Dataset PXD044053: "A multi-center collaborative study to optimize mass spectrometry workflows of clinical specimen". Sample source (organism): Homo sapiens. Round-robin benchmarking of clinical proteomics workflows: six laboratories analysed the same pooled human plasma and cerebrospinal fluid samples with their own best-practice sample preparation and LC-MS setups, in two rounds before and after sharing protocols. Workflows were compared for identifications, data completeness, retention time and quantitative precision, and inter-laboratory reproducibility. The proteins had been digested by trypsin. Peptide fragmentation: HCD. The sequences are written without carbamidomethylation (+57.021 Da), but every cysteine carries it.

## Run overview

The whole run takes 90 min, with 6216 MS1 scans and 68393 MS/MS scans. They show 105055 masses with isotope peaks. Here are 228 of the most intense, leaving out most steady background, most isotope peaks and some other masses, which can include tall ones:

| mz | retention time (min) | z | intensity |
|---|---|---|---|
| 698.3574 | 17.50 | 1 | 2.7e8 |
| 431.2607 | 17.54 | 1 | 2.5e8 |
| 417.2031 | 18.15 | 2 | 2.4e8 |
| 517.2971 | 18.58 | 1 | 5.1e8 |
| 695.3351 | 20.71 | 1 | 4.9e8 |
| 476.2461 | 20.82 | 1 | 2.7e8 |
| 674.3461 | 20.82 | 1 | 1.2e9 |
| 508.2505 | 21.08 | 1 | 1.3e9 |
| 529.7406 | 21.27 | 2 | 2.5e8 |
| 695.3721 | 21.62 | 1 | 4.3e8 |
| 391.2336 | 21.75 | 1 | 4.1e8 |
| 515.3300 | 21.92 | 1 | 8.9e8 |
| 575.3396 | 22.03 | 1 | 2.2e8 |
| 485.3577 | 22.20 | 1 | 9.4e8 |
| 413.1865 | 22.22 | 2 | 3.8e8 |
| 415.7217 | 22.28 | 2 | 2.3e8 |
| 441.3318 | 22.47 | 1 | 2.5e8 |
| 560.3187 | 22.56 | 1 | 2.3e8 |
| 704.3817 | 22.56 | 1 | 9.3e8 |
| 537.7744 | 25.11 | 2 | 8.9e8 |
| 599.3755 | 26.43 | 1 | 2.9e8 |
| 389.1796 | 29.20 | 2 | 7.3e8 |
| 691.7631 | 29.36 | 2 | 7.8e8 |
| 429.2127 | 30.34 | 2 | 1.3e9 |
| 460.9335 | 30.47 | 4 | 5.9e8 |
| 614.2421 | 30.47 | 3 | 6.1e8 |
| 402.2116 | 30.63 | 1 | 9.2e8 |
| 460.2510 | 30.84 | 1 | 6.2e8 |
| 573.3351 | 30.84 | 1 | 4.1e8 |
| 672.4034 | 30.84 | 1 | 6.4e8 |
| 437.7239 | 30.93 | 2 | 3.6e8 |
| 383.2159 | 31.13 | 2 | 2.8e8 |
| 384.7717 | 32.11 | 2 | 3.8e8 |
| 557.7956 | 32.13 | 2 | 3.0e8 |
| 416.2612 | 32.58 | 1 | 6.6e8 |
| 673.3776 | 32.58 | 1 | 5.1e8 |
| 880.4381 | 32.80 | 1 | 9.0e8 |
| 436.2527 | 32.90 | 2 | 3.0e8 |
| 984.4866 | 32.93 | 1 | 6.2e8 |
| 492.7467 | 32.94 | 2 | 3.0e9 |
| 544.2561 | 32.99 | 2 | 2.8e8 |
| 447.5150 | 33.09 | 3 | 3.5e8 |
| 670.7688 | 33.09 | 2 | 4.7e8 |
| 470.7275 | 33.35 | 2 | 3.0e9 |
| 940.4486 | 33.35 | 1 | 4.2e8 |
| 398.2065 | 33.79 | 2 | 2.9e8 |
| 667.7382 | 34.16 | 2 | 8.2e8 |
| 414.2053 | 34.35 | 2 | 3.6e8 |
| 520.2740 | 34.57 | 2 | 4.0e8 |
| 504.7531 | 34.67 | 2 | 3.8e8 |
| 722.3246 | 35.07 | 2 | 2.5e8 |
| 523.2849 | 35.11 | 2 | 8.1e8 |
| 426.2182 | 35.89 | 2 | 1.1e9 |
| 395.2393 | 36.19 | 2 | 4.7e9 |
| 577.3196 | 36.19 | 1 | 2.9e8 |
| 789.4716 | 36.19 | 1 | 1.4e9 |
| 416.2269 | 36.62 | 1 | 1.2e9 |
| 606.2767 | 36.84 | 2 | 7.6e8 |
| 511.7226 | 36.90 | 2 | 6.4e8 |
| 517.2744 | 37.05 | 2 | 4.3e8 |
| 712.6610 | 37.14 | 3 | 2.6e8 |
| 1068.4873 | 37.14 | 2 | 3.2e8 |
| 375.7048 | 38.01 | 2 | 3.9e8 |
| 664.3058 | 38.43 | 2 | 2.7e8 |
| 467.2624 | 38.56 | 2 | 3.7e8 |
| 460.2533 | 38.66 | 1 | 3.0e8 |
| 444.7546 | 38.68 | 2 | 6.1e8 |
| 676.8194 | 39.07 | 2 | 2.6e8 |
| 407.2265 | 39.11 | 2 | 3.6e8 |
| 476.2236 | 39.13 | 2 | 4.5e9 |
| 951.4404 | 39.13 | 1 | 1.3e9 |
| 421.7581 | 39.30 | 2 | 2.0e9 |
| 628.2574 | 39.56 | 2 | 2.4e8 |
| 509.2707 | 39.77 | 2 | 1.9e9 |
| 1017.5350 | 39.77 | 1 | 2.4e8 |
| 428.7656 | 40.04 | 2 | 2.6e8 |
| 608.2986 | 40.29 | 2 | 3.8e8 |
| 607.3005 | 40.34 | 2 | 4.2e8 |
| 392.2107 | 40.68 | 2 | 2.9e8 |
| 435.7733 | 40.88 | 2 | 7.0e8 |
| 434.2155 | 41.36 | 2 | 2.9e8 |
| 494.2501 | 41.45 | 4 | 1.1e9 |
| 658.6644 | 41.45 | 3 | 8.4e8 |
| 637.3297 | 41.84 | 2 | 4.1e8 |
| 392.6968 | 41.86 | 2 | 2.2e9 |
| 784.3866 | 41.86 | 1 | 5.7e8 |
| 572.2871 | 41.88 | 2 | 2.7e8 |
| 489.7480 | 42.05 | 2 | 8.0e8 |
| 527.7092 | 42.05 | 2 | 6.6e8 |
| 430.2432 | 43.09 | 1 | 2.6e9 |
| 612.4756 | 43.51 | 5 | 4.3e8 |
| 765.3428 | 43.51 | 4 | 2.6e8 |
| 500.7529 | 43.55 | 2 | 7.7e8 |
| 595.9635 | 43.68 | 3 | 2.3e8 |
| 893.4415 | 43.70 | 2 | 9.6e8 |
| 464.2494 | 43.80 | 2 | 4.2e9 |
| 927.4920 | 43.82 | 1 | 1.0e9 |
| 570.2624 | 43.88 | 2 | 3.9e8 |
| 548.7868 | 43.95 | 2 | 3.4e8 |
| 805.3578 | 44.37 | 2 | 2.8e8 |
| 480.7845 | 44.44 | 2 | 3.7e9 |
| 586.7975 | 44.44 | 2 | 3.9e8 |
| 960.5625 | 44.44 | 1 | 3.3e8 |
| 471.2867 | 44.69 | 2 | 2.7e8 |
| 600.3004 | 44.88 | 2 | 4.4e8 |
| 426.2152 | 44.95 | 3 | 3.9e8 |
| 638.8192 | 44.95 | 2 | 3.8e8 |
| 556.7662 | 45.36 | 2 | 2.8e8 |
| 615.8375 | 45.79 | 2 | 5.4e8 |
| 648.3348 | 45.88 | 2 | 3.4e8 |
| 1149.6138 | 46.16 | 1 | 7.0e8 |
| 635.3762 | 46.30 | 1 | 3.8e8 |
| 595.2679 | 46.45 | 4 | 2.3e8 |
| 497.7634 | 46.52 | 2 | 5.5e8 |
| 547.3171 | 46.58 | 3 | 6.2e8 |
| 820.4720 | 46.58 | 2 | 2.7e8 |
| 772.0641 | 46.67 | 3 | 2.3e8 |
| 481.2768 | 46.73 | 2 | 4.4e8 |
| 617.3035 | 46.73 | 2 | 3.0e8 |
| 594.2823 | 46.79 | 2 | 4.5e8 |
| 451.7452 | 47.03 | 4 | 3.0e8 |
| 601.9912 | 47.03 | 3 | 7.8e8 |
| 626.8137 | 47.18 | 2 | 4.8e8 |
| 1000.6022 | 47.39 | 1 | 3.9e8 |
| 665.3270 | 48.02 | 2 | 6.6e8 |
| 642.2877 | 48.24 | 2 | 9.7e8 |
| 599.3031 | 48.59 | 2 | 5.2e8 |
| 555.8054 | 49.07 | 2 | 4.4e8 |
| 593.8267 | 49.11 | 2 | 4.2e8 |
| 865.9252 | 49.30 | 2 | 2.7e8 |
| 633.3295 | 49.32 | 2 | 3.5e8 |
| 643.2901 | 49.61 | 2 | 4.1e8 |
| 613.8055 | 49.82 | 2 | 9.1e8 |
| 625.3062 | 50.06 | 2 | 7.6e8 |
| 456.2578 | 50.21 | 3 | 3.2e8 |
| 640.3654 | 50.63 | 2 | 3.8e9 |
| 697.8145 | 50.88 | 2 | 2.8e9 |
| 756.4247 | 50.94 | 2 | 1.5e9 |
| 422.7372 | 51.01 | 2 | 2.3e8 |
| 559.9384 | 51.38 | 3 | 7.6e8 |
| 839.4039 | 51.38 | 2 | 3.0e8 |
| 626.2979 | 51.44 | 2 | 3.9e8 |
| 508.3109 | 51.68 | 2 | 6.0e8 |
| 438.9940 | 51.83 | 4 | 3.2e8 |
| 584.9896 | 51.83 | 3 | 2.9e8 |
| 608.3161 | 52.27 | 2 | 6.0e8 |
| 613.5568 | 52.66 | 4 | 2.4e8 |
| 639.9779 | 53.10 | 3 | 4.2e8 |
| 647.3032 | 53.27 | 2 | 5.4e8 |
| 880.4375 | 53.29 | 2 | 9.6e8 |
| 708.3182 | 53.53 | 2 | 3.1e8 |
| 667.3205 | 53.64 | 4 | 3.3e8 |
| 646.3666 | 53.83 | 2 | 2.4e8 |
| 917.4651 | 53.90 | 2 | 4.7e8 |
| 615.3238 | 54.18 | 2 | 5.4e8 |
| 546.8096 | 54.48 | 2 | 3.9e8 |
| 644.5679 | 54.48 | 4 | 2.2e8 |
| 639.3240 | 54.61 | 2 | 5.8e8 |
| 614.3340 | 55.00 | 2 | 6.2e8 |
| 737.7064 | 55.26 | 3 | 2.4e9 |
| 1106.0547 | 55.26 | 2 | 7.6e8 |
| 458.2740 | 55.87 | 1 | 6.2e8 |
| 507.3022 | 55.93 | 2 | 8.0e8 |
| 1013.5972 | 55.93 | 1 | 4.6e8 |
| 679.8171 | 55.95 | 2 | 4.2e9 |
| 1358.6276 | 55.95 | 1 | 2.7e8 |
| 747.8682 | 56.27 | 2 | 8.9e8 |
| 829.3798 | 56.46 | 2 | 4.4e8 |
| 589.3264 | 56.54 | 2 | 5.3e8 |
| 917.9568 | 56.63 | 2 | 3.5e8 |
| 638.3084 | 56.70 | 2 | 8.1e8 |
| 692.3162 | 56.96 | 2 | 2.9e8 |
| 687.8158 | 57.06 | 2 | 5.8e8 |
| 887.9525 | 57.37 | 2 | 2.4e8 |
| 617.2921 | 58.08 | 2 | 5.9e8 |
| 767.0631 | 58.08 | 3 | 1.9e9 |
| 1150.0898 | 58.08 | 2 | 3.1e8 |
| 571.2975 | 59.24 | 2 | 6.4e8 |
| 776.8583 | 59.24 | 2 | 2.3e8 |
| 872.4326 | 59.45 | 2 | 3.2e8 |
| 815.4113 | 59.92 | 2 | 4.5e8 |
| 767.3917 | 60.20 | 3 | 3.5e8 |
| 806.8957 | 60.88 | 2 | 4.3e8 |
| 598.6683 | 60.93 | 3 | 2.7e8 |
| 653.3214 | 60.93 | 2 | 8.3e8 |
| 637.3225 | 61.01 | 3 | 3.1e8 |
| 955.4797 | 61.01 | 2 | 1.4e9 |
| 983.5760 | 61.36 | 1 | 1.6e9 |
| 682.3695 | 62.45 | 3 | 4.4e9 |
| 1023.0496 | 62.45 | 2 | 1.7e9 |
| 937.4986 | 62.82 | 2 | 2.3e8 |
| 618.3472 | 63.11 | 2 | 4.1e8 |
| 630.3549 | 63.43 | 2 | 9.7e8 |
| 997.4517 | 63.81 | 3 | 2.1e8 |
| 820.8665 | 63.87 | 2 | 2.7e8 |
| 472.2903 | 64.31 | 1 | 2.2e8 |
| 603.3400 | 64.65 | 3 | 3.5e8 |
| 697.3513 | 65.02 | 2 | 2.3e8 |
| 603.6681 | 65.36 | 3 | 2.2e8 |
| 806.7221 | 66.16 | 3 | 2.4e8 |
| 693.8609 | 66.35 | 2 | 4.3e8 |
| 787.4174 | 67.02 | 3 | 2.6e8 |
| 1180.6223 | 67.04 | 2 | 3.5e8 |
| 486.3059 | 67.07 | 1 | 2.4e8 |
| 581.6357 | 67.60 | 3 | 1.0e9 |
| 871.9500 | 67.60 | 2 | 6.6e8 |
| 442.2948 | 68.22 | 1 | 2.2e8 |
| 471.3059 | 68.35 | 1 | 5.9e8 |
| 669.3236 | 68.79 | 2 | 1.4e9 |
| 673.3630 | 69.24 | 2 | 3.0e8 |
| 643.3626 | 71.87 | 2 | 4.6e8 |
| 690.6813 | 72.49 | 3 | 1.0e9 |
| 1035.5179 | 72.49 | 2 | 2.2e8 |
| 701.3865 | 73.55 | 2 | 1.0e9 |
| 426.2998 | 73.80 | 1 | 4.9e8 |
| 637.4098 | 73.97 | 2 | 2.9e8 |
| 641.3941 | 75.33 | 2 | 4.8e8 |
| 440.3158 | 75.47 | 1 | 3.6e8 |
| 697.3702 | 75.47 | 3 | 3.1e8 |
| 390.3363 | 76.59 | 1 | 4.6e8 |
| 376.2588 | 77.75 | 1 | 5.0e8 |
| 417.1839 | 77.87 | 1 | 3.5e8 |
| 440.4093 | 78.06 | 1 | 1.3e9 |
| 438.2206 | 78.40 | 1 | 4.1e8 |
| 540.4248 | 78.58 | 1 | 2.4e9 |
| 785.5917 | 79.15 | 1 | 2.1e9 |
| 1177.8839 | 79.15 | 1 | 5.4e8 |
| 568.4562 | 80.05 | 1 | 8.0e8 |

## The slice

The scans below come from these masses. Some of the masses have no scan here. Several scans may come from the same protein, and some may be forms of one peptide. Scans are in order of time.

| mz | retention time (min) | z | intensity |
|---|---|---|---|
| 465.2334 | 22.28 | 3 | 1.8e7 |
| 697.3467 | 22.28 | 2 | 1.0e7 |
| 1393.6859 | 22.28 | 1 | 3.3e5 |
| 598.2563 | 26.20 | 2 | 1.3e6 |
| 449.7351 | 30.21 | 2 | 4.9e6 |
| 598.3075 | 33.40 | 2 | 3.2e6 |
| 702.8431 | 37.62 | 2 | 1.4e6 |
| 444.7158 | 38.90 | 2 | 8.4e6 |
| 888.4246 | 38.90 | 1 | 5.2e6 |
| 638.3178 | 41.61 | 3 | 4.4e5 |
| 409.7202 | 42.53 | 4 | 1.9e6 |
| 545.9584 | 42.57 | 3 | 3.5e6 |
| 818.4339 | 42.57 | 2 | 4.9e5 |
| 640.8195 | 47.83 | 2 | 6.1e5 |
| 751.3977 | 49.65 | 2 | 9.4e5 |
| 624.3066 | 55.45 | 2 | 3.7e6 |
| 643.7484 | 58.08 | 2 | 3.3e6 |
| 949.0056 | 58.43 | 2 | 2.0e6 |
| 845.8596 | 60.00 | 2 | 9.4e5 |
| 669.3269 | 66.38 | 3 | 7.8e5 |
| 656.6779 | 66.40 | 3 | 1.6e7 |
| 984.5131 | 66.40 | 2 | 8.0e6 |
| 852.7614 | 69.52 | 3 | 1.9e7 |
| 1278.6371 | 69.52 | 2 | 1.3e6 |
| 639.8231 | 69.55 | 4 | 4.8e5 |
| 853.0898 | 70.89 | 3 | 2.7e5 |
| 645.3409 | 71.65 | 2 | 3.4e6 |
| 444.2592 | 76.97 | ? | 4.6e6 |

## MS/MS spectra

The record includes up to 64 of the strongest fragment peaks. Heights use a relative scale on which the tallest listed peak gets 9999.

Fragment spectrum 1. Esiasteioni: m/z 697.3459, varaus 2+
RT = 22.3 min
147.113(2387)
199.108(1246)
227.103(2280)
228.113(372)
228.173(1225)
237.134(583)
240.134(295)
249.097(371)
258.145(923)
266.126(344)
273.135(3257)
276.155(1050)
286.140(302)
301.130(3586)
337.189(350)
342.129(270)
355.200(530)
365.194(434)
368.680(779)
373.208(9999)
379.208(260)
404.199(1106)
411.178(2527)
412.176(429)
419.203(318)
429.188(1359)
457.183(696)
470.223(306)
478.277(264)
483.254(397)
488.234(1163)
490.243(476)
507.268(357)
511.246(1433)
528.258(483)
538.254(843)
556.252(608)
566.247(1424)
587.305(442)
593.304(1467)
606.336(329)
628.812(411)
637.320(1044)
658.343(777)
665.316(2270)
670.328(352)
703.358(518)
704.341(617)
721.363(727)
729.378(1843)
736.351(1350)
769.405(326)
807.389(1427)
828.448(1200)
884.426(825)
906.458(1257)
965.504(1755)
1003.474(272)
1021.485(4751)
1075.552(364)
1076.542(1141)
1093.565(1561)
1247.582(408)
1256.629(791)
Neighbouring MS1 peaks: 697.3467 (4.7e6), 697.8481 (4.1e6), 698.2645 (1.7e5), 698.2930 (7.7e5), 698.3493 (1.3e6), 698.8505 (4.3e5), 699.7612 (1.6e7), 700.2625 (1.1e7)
Explained peaks: {"y1": 147.113, "y2": 276.155, "y3": 373.208, "y4": 488.234, "y5": 587.305, "y6": 658.343, "y7": 729.378, "y7^2": 365.194, "y8": 828.448, "y9": 965.504, "y9^2": 483.254, "y10": 1093.565, "y11": 1256.629, "y11^2": 628.812, "b2": 301.130, "b3": 429.188, "b4": 566.247, "b5": 665.316, "b6": 736.351, "b6^2": 368.680, "b7": 807.389, "b7^2": 404.199, "b8": 906.458, "b9": 1021.485, "b9^2": 511.246, "b11": 1247.582, "y2-H2O": 258.145, "y3-H2O": 355.200, "y4-H2O": 470.223, "y10-H2O": 1075.552, "y10-NH3": 1076.542, "b3-H2O": 411.178, "b9-H2O": 1003.474, "a2": 273.135, "a4": 538.254, "a5": 637.320, "int. PE-CO": 199.108, "int. PE": 227.103, "int. HV": 237.134, "int. QH": 266.126, "int. AVD": 286.140, "int. DPE": 342.129, "int. HVAA": 379.208, "int. YQHV": 528.258}
Likeliest peptide: HYQHVAAVDPEK (high)
Protein: Amyloid beta precursor like protein 1 (APLP1, P51693)

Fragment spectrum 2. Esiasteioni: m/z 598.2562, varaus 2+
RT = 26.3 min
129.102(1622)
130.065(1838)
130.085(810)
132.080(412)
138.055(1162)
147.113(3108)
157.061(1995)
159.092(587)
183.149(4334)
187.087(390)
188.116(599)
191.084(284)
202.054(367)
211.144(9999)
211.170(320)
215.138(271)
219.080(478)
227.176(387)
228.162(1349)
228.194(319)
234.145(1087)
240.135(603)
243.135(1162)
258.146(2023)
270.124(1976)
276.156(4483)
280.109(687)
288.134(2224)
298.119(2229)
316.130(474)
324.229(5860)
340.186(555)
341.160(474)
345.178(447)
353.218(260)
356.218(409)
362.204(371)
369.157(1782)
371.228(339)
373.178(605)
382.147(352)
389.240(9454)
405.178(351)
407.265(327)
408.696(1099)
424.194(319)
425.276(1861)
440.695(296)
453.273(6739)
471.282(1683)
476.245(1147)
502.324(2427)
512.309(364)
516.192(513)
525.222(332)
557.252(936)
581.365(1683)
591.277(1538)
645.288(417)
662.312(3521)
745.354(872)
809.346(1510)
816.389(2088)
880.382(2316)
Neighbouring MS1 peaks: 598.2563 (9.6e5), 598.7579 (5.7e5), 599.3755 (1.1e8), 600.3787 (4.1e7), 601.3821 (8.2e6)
Explained peaks: {"y1": 147.113, "y2": 234.145, "y3": 362.204, "y4": 476.245, "y5": 591.277, "y6": 662.312, "y7": 809.346, "y7^2": 405.178, "y8": 880.382, "y8^2": 440.695, "b2": 316.130, "y1-H2O": 129.102, "y1-NH3": 130.085, "y3-NH3": 345.178, "y6-NH3": 645.288, "y7-CH4SO^2": 373.178, "y8-CH4SO": 816.389, "y8-CH4SO^2": 408.696, "y9-NH3^2": 525.222, "b2-H2O": 298.119, "b3-H2O": 369.157, "b4-H2O": 516.192, "a2": 288.134, "Imm-W": 159.092}
Likeliest peptide: EWAM[Oxidation]ADNQSK (high)
Protein: Amyloid beta precursor like protein 1 (APLP1, P51693)

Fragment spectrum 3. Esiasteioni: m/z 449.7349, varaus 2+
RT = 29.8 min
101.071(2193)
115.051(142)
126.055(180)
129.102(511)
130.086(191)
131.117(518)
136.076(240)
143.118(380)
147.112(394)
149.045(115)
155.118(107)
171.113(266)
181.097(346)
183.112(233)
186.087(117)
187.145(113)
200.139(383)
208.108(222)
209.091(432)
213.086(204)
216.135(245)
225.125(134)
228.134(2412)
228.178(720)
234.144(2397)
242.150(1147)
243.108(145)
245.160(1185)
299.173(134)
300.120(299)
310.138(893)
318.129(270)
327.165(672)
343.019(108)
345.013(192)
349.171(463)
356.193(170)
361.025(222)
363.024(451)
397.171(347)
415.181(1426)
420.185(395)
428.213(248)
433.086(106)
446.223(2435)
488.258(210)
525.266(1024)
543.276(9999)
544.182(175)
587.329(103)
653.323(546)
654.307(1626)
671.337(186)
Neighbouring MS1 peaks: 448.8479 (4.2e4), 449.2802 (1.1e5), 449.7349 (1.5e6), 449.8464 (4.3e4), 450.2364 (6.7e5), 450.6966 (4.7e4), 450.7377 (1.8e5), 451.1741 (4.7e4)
Explained peaks: {"y1": 147.112, "y2": 234.144, "y3": 349.171, "y4": 446.223, "y5": 543.276, "y6": 671.337, "b2": 115.051, "b3": 228.134, "b4": 356.193, "y1-H2O": 129.102, "y1-NH3": 130.086, "y2-H2O": 216.135, "y4-H2O": 428.213, "y5-H2O": 525.266, "y6-H2O": 653.323, "y6-NH3": 654.307, "y6-H2O^2": 327.165, "a3": 200.139, "int. GL-CO": 143.118, "int. GL": 171.113, "int. PD": 213.086, "int. LQ": 242.150, "int. GLQ": 299.173, "int. PDS": 300.120, "int. PPD": 310.138, "int. PPDS": 397.171, "Imm-Q": 101.071}
Likeliest peptide: GGLQPPDSK (high)
Protein: Amyloid beta precursor like protein 1 (APLP1, P51693)

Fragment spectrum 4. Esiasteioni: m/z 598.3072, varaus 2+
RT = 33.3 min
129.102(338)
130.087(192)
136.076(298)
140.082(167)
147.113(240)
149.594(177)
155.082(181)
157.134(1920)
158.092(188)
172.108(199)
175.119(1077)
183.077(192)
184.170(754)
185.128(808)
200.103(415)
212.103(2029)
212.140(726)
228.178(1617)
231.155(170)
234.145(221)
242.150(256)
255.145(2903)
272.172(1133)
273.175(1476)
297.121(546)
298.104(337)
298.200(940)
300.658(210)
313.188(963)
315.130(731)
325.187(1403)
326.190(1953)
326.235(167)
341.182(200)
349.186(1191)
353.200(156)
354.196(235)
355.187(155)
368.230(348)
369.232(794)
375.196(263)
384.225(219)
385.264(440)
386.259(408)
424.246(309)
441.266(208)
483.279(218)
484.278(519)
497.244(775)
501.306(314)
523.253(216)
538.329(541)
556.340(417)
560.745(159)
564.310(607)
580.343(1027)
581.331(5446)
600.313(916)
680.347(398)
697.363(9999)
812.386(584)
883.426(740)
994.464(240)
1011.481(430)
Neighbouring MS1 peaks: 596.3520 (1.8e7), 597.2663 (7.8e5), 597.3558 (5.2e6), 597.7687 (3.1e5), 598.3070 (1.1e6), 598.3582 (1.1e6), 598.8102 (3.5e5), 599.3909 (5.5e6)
Explained peaks: {"y1": 175.119, "y3": 375.196, "y5": 600.313, "y5^2": 300.658, "y6": 697.363, "y6^2": 349.186, "y7": 812.386, "y8": 883.426, "y9": 1011.481, "b2": 185.128, "b3": 313.188, "b4": 384.225, "y1-NH3": 158.092, "y6-NH3": 680.347, "y9-NH3": 994.464, "y9-H2O^2": 497.244, "a2": 157.134, "int. QAD": 315.130, "int. PPQAE": 523.253}
Likeliest peptide: ALQADPPQAER (high)
Protein: Amyloid beta precursor like protein 1 (APLP1, P51693)

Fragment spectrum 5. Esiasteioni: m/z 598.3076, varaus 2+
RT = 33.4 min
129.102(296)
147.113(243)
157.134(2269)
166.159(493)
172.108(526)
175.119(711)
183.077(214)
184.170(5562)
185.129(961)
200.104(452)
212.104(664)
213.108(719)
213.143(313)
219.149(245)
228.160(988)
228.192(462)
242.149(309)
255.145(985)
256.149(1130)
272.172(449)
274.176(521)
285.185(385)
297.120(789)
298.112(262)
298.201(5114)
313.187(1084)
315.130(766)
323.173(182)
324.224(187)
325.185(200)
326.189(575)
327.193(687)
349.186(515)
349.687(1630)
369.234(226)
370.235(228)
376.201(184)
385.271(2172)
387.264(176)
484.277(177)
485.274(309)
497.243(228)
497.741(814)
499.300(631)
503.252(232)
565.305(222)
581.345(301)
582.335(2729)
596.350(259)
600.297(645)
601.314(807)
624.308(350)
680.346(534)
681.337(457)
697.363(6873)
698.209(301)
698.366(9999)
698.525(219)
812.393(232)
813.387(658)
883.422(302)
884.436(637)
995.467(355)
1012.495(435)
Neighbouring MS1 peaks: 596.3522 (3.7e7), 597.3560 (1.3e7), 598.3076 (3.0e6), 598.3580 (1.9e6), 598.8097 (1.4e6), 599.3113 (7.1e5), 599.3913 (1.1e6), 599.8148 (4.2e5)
Same precursor as scan 4 and at about the same time. Shared peaks include scan 4's b2, b3, y1, y6, y6^2, y7 and y8.
Explained peaks: {"y1": 175.119, "y6": 697.363, "y6^2": 349.186, "y7": 812.393, "y8": 883.422, "b2": 185.129, "b3": 313.187, "y9-H2O^2": 497.243, "a2": 157.134, "int. QAD": 315.130, "int. PPQ": 323.173}
Likeliest peptide: ALQADPPQAER (high)
Protein: Amyloid beta precursor like protein 1 (APLP1, P51693)

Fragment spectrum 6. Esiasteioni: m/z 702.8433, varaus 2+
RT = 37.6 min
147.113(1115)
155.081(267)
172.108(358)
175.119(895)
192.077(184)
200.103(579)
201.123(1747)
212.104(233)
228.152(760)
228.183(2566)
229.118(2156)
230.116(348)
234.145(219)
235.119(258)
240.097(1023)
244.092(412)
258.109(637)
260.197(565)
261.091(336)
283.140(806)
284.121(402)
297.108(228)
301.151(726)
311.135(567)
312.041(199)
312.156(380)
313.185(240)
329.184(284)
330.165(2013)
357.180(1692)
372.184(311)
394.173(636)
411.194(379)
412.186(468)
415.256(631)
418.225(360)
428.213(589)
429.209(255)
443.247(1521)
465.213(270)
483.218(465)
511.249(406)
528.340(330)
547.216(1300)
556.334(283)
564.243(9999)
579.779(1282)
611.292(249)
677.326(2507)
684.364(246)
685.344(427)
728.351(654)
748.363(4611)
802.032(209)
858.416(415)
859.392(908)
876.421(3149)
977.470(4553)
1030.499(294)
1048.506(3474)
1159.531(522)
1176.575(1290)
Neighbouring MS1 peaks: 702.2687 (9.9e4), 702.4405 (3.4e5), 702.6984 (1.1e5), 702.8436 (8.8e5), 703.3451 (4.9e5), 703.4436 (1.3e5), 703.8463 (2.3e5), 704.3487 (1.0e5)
Explained peaks: {"y1": 175.119, "y4": 564.243, "y5": 677.326, "y6": 748.363, "y7": 876.421, "y8": 977.470, "y9": 1048.506, "y10": 1176.575, "b2": 229.118, "b4": 428.213, "b7": 728.351, "y4-NH3": 547.216, "y6-CH4SO": 684.364, "y7-H2O": 858.416, "y7-NH3": 859.392, "y9-H2O": 1030.499, "y10-NH3": 1159.531, "y10-H2O^2": 579.779, "b5-H2O": 511.249, "a2": 201.123, "a3": 329.184, "int. QA-CO": 172.108, "int. QA": 200.103, "int. EQ-H2O": 240.097, "int. EQ": 258.109, "int. P[Oxidation]M[Oxidation]": 261.091, "int. QAT-H2O": 283.140, "int. QAT": 301.151, "int. QAI": 313.185, "int. ATQA": 372.184, "int. QATQ": 429.209}
Likeliest peptide: VEQATQAIP[Oxidation]M[Oxidation]ER (medium)
Protein: Amyloid beta precursor like protein 1 (APLP1, P51693), if the peptide is right

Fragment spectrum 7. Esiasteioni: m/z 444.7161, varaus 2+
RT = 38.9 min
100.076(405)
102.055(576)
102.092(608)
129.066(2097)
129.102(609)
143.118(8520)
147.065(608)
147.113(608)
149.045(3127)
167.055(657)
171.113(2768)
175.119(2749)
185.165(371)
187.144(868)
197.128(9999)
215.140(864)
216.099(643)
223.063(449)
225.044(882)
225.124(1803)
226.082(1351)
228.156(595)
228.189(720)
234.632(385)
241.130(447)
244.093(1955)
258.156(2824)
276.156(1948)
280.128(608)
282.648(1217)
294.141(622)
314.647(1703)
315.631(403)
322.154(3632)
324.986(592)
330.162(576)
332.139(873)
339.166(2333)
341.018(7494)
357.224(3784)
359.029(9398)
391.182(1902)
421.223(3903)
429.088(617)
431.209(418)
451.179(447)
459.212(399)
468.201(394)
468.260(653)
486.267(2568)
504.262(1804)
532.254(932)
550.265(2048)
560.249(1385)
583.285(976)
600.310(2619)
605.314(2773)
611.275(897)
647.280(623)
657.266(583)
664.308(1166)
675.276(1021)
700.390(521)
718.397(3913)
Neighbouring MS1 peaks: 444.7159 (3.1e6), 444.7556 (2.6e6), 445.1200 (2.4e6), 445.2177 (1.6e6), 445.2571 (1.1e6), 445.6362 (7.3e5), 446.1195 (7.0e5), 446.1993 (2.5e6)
Explained peaks: {"y1": 175.119, "y2": 322.154, "y3": 421.223, "y4": 550.265, "y5": 664.308, "b2": 225.124, "b3": 339.166, "y2-CH4SO": 258.156, "y3-CH4SO": 357.224, "y4-CH4SO": 486.267, "y4-H2O": 532.254, "y5-CH4SO": 600.310, "y5-NH3": 647.280, "b4-NH3": 451.179, "a2": 197.128, "Imm-E": 102.055}
Likeliest peptide: [Gln->pyro-Glu]-QINEVM[Oxidation]R (high)
Protein: Amyloid beta precursor like protein 1 (APLP1, P51693)

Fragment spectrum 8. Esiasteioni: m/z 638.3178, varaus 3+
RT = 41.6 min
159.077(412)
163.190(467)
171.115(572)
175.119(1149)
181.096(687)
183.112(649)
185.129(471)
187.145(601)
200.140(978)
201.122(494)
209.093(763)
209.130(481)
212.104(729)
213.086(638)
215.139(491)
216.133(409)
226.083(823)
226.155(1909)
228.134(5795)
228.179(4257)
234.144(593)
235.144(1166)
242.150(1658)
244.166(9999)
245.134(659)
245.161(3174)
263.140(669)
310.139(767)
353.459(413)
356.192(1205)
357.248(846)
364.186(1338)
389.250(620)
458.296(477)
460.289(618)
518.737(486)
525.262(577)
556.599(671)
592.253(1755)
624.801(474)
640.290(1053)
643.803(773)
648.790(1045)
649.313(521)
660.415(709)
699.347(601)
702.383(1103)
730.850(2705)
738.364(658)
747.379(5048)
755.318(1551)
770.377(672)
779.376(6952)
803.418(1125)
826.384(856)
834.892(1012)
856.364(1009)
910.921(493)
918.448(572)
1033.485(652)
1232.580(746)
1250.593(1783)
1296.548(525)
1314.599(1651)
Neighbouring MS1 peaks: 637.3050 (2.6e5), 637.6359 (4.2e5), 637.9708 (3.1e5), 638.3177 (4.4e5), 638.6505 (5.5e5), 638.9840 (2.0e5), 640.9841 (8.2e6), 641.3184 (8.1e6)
Explained peaks: {"y2": 244.166, "y3": 357.248, "y4": 458.296, "y6": 702.383, "y8": 918.448, "y9": 1033.485, "y11^2": 624.801, "y13^2": 730.850, "y14^2": 779.376, "b3": 228.134, "b4": 356.192, "y2-H2O": 226.155, "y14-CH4SO^2": 747.379, "y14-H2O^2": 770.377, "y15-NH3^2": 834.892, "b16-H2O^2": 826.384, "a3": 200.140, "int. TL-CO": 187.145, "int. PD": 213.086, "int. TL": 215.139, "int. SK": 216.133, "int. LQ": 242.150, "int. PPD": 310.139, "int. PPDSK": 525.262, "int. PPDSKD": 640.290}
Likeliest peptide: GGLQPPDSKDDTPM[Oxidation]TLPK (high)
Protein: Amyloid beta precursor like protein 1 (APLP1, P51693)

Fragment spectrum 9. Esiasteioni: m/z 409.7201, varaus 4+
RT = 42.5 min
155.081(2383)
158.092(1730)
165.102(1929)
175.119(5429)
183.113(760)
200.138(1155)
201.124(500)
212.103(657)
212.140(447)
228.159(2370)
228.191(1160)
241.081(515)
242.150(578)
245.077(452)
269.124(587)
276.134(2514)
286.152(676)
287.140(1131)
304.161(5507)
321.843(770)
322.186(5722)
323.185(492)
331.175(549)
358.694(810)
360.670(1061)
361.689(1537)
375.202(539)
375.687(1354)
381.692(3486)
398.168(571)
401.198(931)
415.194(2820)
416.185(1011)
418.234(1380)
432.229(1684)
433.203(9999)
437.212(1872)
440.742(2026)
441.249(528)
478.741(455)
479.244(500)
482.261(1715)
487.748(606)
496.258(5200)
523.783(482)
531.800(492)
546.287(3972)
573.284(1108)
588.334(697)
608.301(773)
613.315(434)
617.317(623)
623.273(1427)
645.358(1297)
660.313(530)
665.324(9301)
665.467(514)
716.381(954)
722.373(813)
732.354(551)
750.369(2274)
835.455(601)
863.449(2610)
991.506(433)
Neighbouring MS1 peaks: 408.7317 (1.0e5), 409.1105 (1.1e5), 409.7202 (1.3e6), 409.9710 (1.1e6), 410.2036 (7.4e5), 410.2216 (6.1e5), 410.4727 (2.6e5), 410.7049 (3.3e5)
Explained peaks: {"y1": 175.119, "y2": 304.161, "y3": 433.203, "y4": 546.287, "y5": 645.358, "y5^2": 323.185, "b2": 276.134, "b3": 375.202, "b5": 613.315, "b6": 750.369, "b6^2": 375.687, "b7": 863.449, "b7^2": 432.229, "b8": 991.506, "b8^2": 496.258, "b8^3": 331.175, "y1-NH3": 158.092, "y2-H2O": 286.152, "y3-H2O": 415.194, "b6-H2O": 732.354, "b8-NH3^2": 487.748, "b12-H2O^2": 722.373, "a7": 835.455, "int. LQ": 242.150}
Likeliest peptide: FQVHTHLQVIEER (high)
Protein: Amyloid beta precursor like protein 1 (APLP1, P51693)

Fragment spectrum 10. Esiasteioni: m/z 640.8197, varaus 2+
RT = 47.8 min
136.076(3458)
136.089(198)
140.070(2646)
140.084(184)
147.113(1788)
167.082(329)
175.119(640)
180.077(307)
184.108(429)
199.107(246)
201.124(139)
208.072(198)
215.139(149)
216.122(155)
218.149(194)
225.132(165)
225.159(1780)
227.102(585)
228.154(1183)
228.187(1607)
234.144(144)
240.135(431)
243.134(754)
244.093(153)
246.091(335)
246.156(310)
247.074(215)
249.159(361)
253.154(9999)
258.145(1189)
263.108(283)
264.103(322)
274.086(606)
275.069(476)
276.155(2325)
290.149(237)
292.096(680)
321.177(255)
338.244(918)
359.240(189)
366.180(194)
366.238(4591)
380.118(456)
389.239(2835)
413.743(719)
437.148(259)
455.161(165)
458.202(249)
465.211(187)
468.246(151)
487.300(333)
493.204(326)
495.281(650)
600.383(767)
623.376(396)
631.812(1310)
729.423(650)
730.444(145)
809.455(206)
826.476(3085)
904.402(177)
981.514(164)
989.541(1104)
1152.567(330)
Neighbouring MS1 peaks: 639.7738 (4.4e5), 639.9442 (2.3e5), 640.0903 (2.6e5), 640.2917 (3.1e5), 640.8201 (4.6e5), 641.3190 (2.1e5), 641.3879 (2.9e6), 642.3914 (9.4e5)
Explained peaks: {"y1": 175.119, "y2": 246.156, "y3": 359.240, "y4": 487.300, "y5": 600.383, "y6": 729.423, "y7": 826.476, "y7^2": 413.743, "y8": 989.541, "y9": 1152.567, "b2": 292.096, "b3": 455.161, "y7-NH3": 809.455, "b2-H2O": 274.086, "b2-NH3": 275.069, "b3-H2O": 437.148, "a2": 264.103, "precursor-H2O^2": 631.812, "int. PELQ": 468.246, "Imm-Y": 136.076}
Likeliest peptide: QM[Dioxidation]YPELQIAR (fairly high)
Protein: Amyloid beta precursor like protein 1 (APLP1, P51693)

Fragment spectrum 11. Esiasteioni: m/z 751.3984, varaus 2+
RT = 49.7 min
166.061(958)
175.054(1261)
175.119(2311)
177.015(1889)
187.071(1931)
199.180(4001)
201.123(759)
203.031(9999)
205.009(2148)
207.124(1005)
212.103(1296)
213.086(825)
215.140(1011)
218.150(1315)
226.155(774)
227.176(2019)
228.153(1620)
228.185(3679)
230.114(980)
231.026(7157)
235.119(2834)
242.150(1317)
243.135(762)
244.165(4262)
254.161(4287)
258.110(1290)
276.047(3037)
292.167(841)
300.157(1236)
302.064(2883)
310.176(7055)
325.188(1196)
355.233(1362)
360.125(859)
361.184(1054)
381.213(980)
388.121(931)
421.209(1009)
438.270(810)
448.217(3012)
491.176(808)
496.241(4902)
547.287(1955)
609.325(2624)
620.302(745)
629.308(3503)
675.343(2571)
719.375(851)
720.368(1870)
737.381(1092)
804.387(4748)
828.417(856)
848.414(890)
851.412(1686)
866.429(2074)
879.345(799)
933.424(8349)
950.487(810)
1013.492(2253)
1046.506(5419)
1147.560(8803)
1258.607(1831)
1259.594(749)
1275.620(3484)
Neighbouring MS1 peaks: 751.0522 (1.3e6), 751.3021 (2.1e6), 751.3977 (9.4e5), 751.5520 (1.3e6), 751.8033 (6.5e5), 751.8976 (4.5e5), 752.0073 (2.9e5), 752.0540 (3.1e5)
Explained peaks: {"y1": 175.119, "y3": 361.184, "y4": 448.217, "y5": 547.287, "y6": 675.343, "y7": 804.387, "y8": 933.424, "y9": 1046.506, "y10": 1147.560, "y11": 1275.620, "b2": 227.176, "b3": 355.233, "y11-NH3": 1258.607, "y11-H2O^2": 629.308, "b4-H2O": 438.270, "a2": 199.180}
Likeliest peptide: ILQTLEEQVSGER (high)
Protein: Amyloid beta precursor like protein 1 (APLP1, P51693)

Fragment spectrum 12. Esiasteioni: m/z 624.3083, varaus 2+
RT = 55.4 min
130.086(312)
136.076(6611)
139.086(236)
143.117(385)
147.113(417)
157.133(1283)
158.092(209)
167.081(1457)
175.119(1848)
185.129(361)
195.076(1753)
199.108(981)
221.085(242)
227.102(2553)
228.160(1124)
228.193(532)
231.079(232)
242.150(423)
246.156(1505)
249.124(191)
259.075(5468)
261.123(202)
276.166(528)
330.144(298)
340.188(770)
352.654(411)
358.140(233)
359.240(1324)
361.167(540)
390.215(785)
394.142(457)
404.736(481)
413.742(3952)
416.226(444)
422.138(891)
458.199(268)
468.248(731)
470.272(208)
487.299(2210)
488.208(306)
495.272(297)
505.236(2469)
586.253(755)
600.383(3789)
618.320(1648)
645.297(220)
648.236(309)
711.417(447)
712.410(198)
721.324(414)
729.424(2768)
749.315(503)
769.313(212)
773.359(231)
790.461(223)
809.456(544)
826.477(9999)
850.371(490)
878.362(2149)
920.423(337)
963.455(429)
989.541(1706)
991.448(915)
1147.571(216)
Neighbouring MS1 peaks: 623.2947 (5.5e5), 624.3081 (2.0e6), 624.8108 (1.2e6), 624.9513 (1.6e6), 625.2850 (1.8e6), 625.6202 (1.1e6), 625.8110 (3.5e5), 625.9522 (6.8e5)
Against scan 10, the neutral mass is about 33.02 Da lighter. Recurring here: scan 10's y2, y3, y4, y5, y6, y7, y7^2 and y8. Moved by the same mass: that scan's b2 to 259.075, b3 to 422.138.
Explained peaks: {"y1": 175.119, "y2": 246.156, "y3": 359.240, "y4": 487.299, "y5": 600.383, "y6": 729.424, "y7": 826.477, "y7^2": 413.742, "y8": 989.541, "y8^2": 495.272, "b2": 259.075, "b3": 422.138, "b5": 648.236, "y1-NH3": 158.092, "y4-NH3": 470.272, "y6-H2O": 711.417, "y7-NH3": 809.456, "y7-H2O^2": 404.736, "b2-CH4SO": 195.076, "b3-CH4SO": 358.140, "a2": 231.079, "a3": 394.142, "int. IA-CO": 157.133, "int. IA": 185.129, "int. PE-CO": 199.108, "int. PE": 227.102, "int. LQ": 242.150, "int. YP": 261.123, "int. PEL": 340.188, "int. PELQ": 468.248, "Imm-Y": 136.076}
Likeliest peptide: [Gln->pyro-Glu]-QM[Oxidation]YPELQIAR (high)
Protein: Amyloid beta precursor like protein 1 (APLP1, P51693)

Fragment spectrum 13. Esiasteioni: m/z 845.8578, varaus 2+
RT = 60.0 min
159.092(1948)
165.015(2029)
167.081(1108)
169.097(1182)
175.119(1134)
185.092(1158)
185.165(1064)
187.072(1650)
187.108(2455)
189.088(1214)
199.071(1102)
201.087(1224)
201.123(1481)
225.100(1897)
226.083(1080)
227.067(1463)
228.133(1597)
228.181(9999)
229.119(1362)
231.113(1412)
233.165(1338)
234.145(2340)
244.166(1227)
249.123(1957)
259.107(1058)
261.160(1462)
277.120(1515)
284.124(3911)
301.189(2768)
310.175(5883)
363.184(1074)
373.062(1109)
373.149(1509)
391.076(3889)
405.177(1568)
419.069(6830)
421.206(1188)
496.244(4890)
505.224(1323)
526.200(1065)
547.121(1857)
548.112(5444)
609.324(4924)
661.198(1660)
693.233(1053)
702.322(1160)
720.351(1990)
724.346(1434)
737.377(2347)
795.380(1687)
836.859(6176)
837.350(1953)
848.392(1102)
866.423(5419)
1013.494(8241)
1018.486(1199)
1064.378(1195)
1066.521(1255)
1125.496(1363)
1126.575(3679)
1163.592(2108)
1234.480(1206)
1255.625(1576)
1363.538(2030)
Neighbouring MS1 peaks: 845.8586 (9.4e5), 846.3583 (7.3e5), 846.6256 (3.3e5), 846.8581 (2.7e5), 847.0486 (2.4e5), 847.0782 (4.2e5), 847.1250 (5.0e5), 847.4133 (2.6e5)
Explained peaks: no assignments
Likeliest peptide: no reliable match

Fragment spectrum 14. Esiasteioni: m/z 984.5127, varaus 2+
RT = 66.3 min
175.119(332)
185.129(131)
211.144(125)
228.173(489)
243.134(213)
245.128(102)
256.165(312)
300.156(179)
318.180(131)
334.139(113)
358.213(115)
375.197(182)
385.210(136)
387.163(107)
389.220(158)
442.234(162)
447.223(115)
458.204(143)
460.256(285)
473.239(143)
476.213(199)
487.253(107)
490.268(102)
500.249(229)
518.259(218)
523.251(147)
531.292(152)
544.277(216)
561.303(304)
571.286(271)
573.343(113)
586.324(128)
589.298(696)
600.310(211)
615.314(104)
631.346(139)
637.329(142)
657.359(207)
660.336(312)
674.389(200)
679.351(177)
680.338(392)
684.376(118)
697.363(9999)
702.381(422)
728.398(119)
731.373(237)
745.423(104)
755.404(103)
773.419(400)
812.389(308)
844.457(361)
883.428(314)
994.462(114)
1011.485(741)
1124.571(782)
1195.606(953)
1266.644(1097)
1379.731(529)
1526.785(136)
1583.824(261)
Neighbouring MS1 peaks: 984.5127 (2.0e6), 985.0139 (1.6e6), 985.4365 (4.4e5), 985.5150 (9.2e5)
Relative to scan 5, the neutral mass is about 772.41 Da heavier. Shared peaks include that scan's y1, y6, y7 and y8.
Explained peaks: {"y1": 175.119, "y3": 375.197, "y5": 600.310, "y6": 697.363, "y7": 812.389, "y8": 883.428, "y9": 1011.485, "y10": 1124.571, "y11": 1195.606, "y12": 1266.644, "y13": 1379.731, "y14": 1526.785, "y15": 1583.824, "b3": 256.165, "b4": 385.210, "b5": 442.234, "b6": 589.298, "b7": 702.381, "b8": 773.419, "b9": 844.457, "y6-H2O": 679.351, "y6-NH3": 680.338, "y9-NH3": 994.462, "b6-H2O": 571.286, "b7-H2O": 684.376, "b8-H2O": 755.404, "a3": 228.173, "a6": 561.303, "a7": 674.389, "a8": 745.423, "int. AL": 185.129, "int. LE": 243.134, "int. LEG": 300.156, "int. GFL": 318.180, "int. EGF": 334.139, "int. GFLA": 389.220, "int. LEGF": 447.223, "int. PPQAE": 523.251}
Likeliest peptide: AALEGFLAALQADPPQAER (high)
Protein: Amyloid beta precursor like protein 1 (APLP1, P51693)

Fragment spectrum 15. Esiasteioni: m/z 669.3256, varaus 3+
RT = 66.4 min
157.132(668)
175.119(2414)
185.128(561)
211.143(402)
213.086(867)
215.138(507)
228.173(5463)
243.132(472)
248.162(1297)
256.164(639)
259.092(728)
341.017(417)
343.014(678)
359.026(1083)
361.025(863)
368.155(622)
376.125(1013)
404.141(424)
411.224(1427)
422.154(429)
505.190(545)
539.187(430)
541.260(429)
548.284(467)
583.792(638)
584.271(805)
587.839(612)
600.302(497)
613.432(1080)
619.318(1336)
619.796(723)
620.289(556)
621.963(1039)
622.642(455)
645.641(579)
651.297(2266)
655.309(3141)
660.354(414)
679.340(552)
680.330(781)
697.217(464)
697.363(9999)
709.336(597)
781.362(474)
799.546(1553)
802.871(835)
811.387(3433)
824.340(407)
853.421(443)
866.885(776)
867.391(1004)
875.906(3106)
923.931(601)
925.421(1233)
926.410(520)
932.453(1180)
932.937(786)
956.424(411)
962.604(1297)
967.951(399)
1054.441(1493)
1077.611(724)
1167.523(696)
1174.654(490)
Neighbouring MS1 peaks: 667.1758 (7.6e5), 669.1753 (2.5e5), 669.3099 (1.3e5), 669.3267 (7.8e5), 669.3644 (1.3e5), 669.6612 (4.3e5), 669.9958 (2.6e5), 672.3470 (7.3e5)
Explained peaks: {"y1": 175.119, "y5": 600.302, "y6": 697.363, "y13^2": 709.336, "y15^2": 811.387, "y16^2": 875.906, "y16^3": 584.271, "y17^2": 932.453, "y18^2": 967.951, "b3": 256.164, "y6-H2O": 679.340, "y6-NH3": 680.330, "y15-NH3^2": 802.871, "y16-H2O^2": 866.885, "y16-NH3^2": 867.391, "y17-NH3^2": 923.931, "a3": 228.173, "int. AL-CO": 157.132, "int. AL": 185.128, "int. LE-CO": 215.138, "int. LE": 243.132}
Likeliest peptide: AALEGFLAALQADPPQAER with a calcium ion in place of two protons (+37.947 Da); the site is not settled (low)
Protein: Amyloid beta precursor like protein 1 (APLP1, P51693), if the peptide is right

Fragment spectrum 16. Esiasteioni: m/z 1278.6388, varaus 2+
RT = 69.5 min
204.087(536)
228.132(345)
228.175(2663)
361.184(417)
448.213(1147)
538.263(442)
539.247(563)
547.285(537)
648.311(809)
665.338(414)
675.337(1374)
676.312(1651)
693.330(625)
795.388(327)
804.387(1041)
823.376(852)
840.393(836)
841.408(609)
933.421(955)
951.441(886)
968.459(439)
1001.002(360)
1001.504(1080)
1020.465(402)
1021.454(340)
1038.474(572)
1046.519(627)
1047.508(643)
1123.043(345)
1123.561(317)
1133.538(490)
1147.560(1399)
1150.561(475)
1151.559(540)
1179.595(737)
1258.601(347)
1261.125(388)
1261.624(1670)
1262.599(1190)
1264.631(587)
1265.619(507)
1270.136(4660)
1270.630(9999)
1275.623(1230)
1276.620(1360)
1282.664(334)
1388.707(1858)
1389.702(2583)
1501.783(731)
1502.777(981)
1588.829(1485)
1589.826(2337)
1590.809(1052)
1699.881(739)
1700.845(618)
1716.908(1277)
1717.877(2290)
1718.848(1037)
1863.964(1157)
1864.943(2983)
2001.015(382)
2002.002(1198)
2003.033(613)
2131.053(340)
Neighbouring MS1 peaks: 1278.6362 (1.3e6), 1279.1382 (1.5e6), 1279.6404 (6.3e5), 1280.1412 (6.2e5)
Relative to scan 11, the neutral mass is about 1054.48 Da heavier. Recurring here: scan 11's y4, y5, y6, y7, y8, y9, y10 and y11.
Explained peaks: {"y3": 361.184, "y4": 448.213, "y5": 547.285, "y6": 675.337, "y7": 804.387, "y8": 933.421, "y9": 1046.519, "y10": 1147.560, "y11": 1275.623, "y12": 1388.707, "y13": 1501.783, "y14": 1588.829, "y15": 1716.908, "y16": 1863.964, "y17": 2001.015, "y17^2": 1001.002, "b6": 693.330, "b7": 840.393, "b8": 968.459, "y11-NH3": 1258.601, "y15-NH3": 1699.881, "b5-H2O": 538.263, "b5-NH3": 539.247, "b6-NH3": 676.312, "b7-NH3": 823.376, "b8-NH3": 951.441, "b9-NH3": 1038.474, "b10-H2O": 1150.561, "b10-NH3": 1151.559, "b11-NH3": 1264.631, "b16-NH3": 1864.943, "a6": 665.338, "precursor-NH3^2": 1270.136, "precursor-NH3^2+i": 1270.630, "y11+i": 1276.620, "y12+i": 1389.702, "y13+i": 1502.777, "y14+i": 1589.826}
Likeliest peptide: QALNEHFQSILQTLEEQVSGER (high)
Protein: Amyloid beta precursor like protein 1 (APLP1, P51693)

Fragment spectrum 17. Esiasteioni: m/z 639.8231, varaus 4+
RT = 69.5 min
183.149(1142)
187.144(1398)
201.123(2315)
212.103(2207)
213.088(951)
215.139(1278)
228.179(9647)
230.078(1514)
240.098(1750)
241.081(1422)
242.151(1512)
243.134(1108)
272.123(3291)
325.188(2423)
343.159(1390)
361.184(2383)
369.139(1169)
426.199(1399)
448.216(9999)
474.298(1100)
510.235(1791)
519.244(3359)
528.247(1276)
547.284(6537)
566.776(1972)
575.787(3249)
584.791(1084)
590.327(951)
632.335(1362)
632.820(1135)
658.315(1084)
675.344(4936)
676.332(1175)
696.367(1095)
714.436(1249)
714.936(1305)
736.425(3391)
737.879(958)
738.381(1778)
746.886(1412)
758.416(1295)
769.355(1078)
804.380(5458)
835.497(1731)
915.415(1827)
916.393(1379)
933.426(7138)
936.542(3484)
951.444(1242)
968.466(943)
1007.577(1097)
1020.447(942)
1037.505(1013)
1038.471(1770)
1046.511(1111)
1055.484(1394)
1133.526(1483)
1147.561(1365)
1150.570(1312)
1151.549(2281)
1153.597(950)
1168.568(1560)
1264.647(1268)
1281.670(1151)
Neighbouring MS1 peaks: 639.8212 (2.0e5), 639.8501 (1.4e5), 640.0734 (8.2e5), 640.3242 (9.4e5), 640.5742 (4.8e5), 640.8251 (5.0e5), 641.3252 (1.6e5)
Same neutral mass as scan 16, in a different charge state and at about the same time. Recurring here: scan 16's y3, y4, y5, y6, y7, y8, y9 and y10.
Explained peaks: {"y3": 361.184, "y4": 448.216, "y5": 547.284, "y6": 675.344, "y7": 804.380, "y8": 933.426, "y9": 1046.511, "y10": 1147.561, "b8": 968.466, "b9": 1055.484, "b9^2": 528.247, "b10": 1168.568, "b10^2": 584.791, "b11": 1281.670, "y6-NH3": 658.315, "y8-H2O": 915.415, "y8-NH3": 916.393, "b8-NH3": 951.444, "b9-NH3": 1038.471, "b9-H2O^2": 519.244, "b10-H2O": 1150.570, "b10-NH3": 1151.549, "b10-H2O^2": 575.787, "b11-NH3": 1264.647, "b11-H2O^2": 632.335, "b11-NH3^2": 632.820, "b12-H2O^2": 696.367, "b13-H2O^2": 746.886, "int. TL-CO": 187.144, "int. SI": 201.123, "int. TL": 215.139, "int. LQ": 242.151, "int. LE": 243.134}
Likeliest peptide: QALNEHFQSILQTLEEQVSGER (high)
Protein: Amyloid beta precursor like protein 1 (APLP1, P51693)

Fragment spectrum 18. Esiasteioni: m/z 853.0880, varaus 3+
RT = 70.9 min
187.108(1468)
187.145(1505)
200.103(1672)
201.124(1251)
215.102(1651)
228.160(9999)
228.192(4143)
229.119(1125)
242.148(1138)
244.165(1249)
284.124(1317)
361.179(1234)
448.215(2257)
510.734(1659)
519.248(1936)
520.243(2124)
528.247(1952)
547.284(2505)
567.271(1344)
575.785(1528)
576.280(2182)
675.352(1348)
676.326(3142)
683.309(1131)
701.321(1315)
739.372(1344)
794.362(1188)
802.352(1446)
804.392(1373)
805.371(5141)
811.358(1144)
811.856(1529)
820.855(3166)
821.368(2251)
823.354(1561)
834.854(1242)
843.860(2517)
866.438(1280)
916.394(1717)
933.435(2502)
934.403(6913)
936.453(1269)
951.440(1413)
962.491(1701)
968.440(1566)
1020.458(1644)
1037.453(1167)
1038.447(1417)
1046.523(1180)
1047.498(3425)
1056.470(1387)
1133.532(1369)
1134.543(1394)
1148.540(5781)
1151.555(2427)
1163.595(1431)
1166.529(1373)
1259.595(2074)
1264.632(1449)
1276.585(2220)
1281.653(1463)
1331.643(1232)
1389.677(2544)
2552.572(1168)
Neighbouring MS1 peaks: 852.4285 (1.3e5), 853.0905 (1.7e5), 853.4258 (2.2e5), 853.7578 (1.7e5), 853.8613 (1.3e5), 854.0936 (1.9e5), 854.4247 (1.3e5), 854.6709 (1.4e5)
Compared with scan 17, this peptide measures about 0.98 Da heavier. Shared peaks include that scan's b9^2, b11, y3, y4 and y5. Moved by the same mass: scan 17's y6 to 676.326, y7 to 805.371, y8 to 934.403, y9 to 1047.498, y10 to 1148.540.
Explained peaks: {"y3": 361.179, "y4": 448.215, "y5": 547.284, "y6": 676.326, "y7": 805.371, "y8": 934.403, "y9": 1047.498, "y10": 1148.540, "y11": 1276.585, "y12": 1389.677, "b2": 200.103, "b8": 968.440, "b9^2": 528.247, "b11": 1281.653, "y8-H2O": 916.394, "y11-NH3": 1259.595, "b8-NH3": 951.440, "b9-NH3": 1038.447, "b9-H2O^2": 519.248, "b10-NH3": 1151.555, "b10-H2O^2": 575.785, "b10-NH3^2": 576.280, "b11-NH3": 1264.632, "b18-H2O^2": 1046.523, "int. VS": 187.108, "int. SI": 201.124, "int. Q[Deamidated]V": 229.119, "int. LQ": 242.148}
Likeliest peptide: QALNEHFQSILQTLEEQ[Deamidated]VSGER (high)
Protein: Amyloid beta precursor like protein 1 (APLP1, P51693)

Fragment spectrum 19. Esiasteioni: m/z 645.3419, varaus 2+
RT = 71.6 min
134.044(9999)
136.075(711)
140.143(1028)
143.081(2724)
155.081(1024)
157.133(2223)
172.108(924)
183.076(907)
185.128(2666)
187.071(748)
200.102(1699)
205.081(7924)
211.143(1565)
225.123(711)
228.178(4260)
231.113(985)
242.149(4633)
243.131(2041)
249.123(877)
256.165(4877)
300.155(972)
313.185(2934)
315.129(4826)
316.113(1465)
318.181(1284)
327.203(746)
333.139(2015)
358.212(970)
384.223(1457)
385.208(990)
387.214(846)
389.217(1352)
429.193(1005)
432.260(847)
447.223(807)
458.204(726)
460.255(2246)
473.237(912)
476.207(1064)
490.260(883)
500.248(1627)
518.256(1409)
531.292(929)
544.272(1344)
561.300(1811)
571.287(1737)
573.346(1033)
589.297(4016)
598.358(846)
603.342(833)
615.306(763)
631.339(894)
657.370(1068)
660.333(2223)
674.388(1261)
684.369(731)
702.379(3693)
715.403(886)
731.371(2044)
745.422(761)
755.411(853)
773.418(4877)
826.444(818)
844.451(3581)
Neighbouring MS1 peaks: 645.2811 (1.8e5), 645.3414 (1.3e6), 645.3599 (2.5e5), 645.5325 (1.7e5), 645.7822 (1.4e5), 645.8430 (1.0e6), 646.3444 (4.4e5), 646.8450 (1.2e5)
Compared with scan 14, this peptide measures about 678.34 Da lighter. Shared peaks include that scan's b3, b4, b6, b7, b8 and b9. Shifted by that mass: scan 14's y7 to 134.044 (y1 here), y8 to 205.081 (y2 here), y9 to 333.139 (y3 here).
Explained peaks: {"y1": 134.044, "y2": 205.081, "y3": 333.139, "b2": 143.081, "b3": 256.165, "b4": 385.208, "b6": 589.297, "b7": 702.379, "b8": 773.418, "b9": 844.451, "y2-H2O": 187.071, "y3-H2O": 315.129, "y3-NH3": 316.113, "y4-NH3": 429.193, "b6-H2O": 571.287, "b7-H2O": 684.369, "b8-H2O": 755.411, "b9-H2O": 826.444, "a6": 561.300, "a7": 674.388, "a8": 745.422, "int. AL-CO": 157.133, "int. QA-CO": 172.108, "int. AL": 185.128, "int. QA": 200.102, "int. LE-H2O": 225.123, "int. LQ": 242.149, "int. LE": 243.131, "int. LEG": 300.155, "int. ALQ": 313.185, "int. GFL": 318.181, "int. AALQ": 384.223, "int. GFLA": 389.217, "int. LEGF": 447.223}
Likeliest peptide: AALEGFLAALQAD (high)
Protein: Amyloid beta precursor like protein 1 (APLP1, P51693)

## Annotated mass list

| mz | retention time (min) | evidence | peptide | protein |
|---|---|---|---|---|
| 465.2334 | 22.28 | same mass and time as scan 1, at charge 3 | HYQHVAAVDPEK | APLP1 |
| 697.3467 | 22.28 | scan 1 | HYQHVAAVDPEK | APLP1 |
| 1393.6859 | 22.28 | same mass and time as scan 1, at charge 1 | HYQHVAAVDPEK | APLP1 |
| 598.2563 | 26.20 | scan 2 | EWAM[Oxidation]ADNQSK | APLP1 |
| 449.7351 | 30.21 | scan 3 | GGLQPPDSK | APLP1 |
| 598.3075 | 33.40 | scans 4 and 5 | ALQADPPQAER | APLP1 |
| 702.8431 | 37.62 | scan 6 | VEQATQAIP[Oxidation]M[Oxidation]ER (uncertain) | APLP1, if the peptide is right |
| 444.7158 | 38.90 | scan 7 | [Gln->pyro-Glu]-QINEVM[Oxidation]R | APLP1 |
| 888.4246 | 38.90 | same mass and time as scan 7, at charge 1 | [Gln->pyro-Glu]-QINEVM[Oxidation]R | APLP1 |
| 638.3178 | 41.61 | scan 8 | GGLQPPDSKDDTPM[Oxidation]TLPK | APLP1 |
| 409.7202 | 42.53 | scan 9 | FQVHTHLQVIEER | APLP1 |
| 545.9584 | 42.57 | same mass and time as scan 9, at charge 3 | FQVHTHLQVIEER | APLP1 |
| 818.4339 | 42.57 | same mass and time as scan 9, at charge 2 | FQVHTHLQVIEER | APLP1 |
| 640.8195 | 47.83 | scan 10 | QM[Dioxidation]YPELQIAR | APLP1 |
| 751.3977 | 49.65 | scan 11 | ILQTLEEQVSGER | APLP1 |
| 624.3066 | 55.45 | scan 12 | [Gln->pyro-Glu]-QM[Oxidation]YPELQIAR | APLP1 |
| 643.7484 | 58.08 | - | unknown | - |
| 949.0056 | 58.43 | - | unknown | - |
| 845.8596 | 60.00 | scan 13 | unknown | - |
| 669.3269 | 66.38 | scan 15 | AALEGFLAALQADPPQAER plus a calcium ion in place of two protons (+37.947 Da), site not determined (only a guess) | APLP1, if the peptide is right |
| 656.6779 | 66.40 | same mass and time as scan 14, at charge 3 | AALEGFLAALQADPPQAER | APLP1 |
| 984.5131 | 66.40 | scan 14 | AALEGFLAALQADPPQAER | APLP1 |
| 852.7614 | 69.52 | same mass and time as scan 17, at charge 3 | QALNEHFQSILQTLEEQVSGER | APLP1 |
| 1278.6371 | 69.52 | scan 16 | QALNEHFQSILQTLEEQVSGER | APLP1 |
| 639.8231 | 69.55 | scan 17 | QALNEHFQSILQTLEEQVSGER | APLP1 |
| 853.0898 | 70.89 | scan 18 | QALNEHFQSILQTLEEQ[Deamidated]VSGER | APLP1 |
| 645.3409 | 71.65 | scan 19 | AALEGFLAALQAD | APLP1 |
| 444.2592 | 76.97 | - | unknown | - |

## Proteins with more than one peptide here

- Scans 1, 2, 3, 4, 5, 7, 8, 9, 10, 11, 12, 14, 16, 17, 18 and 19: 12 peptides of Amyloid beta precursor like protein 1 (APLP1, P51693). These scans cover residues 97-106, 324-340, 348-369, 390-408, 430-441, 447-459 and 508-525 of its 650 residues. Scans 6 and 15 may belong here too.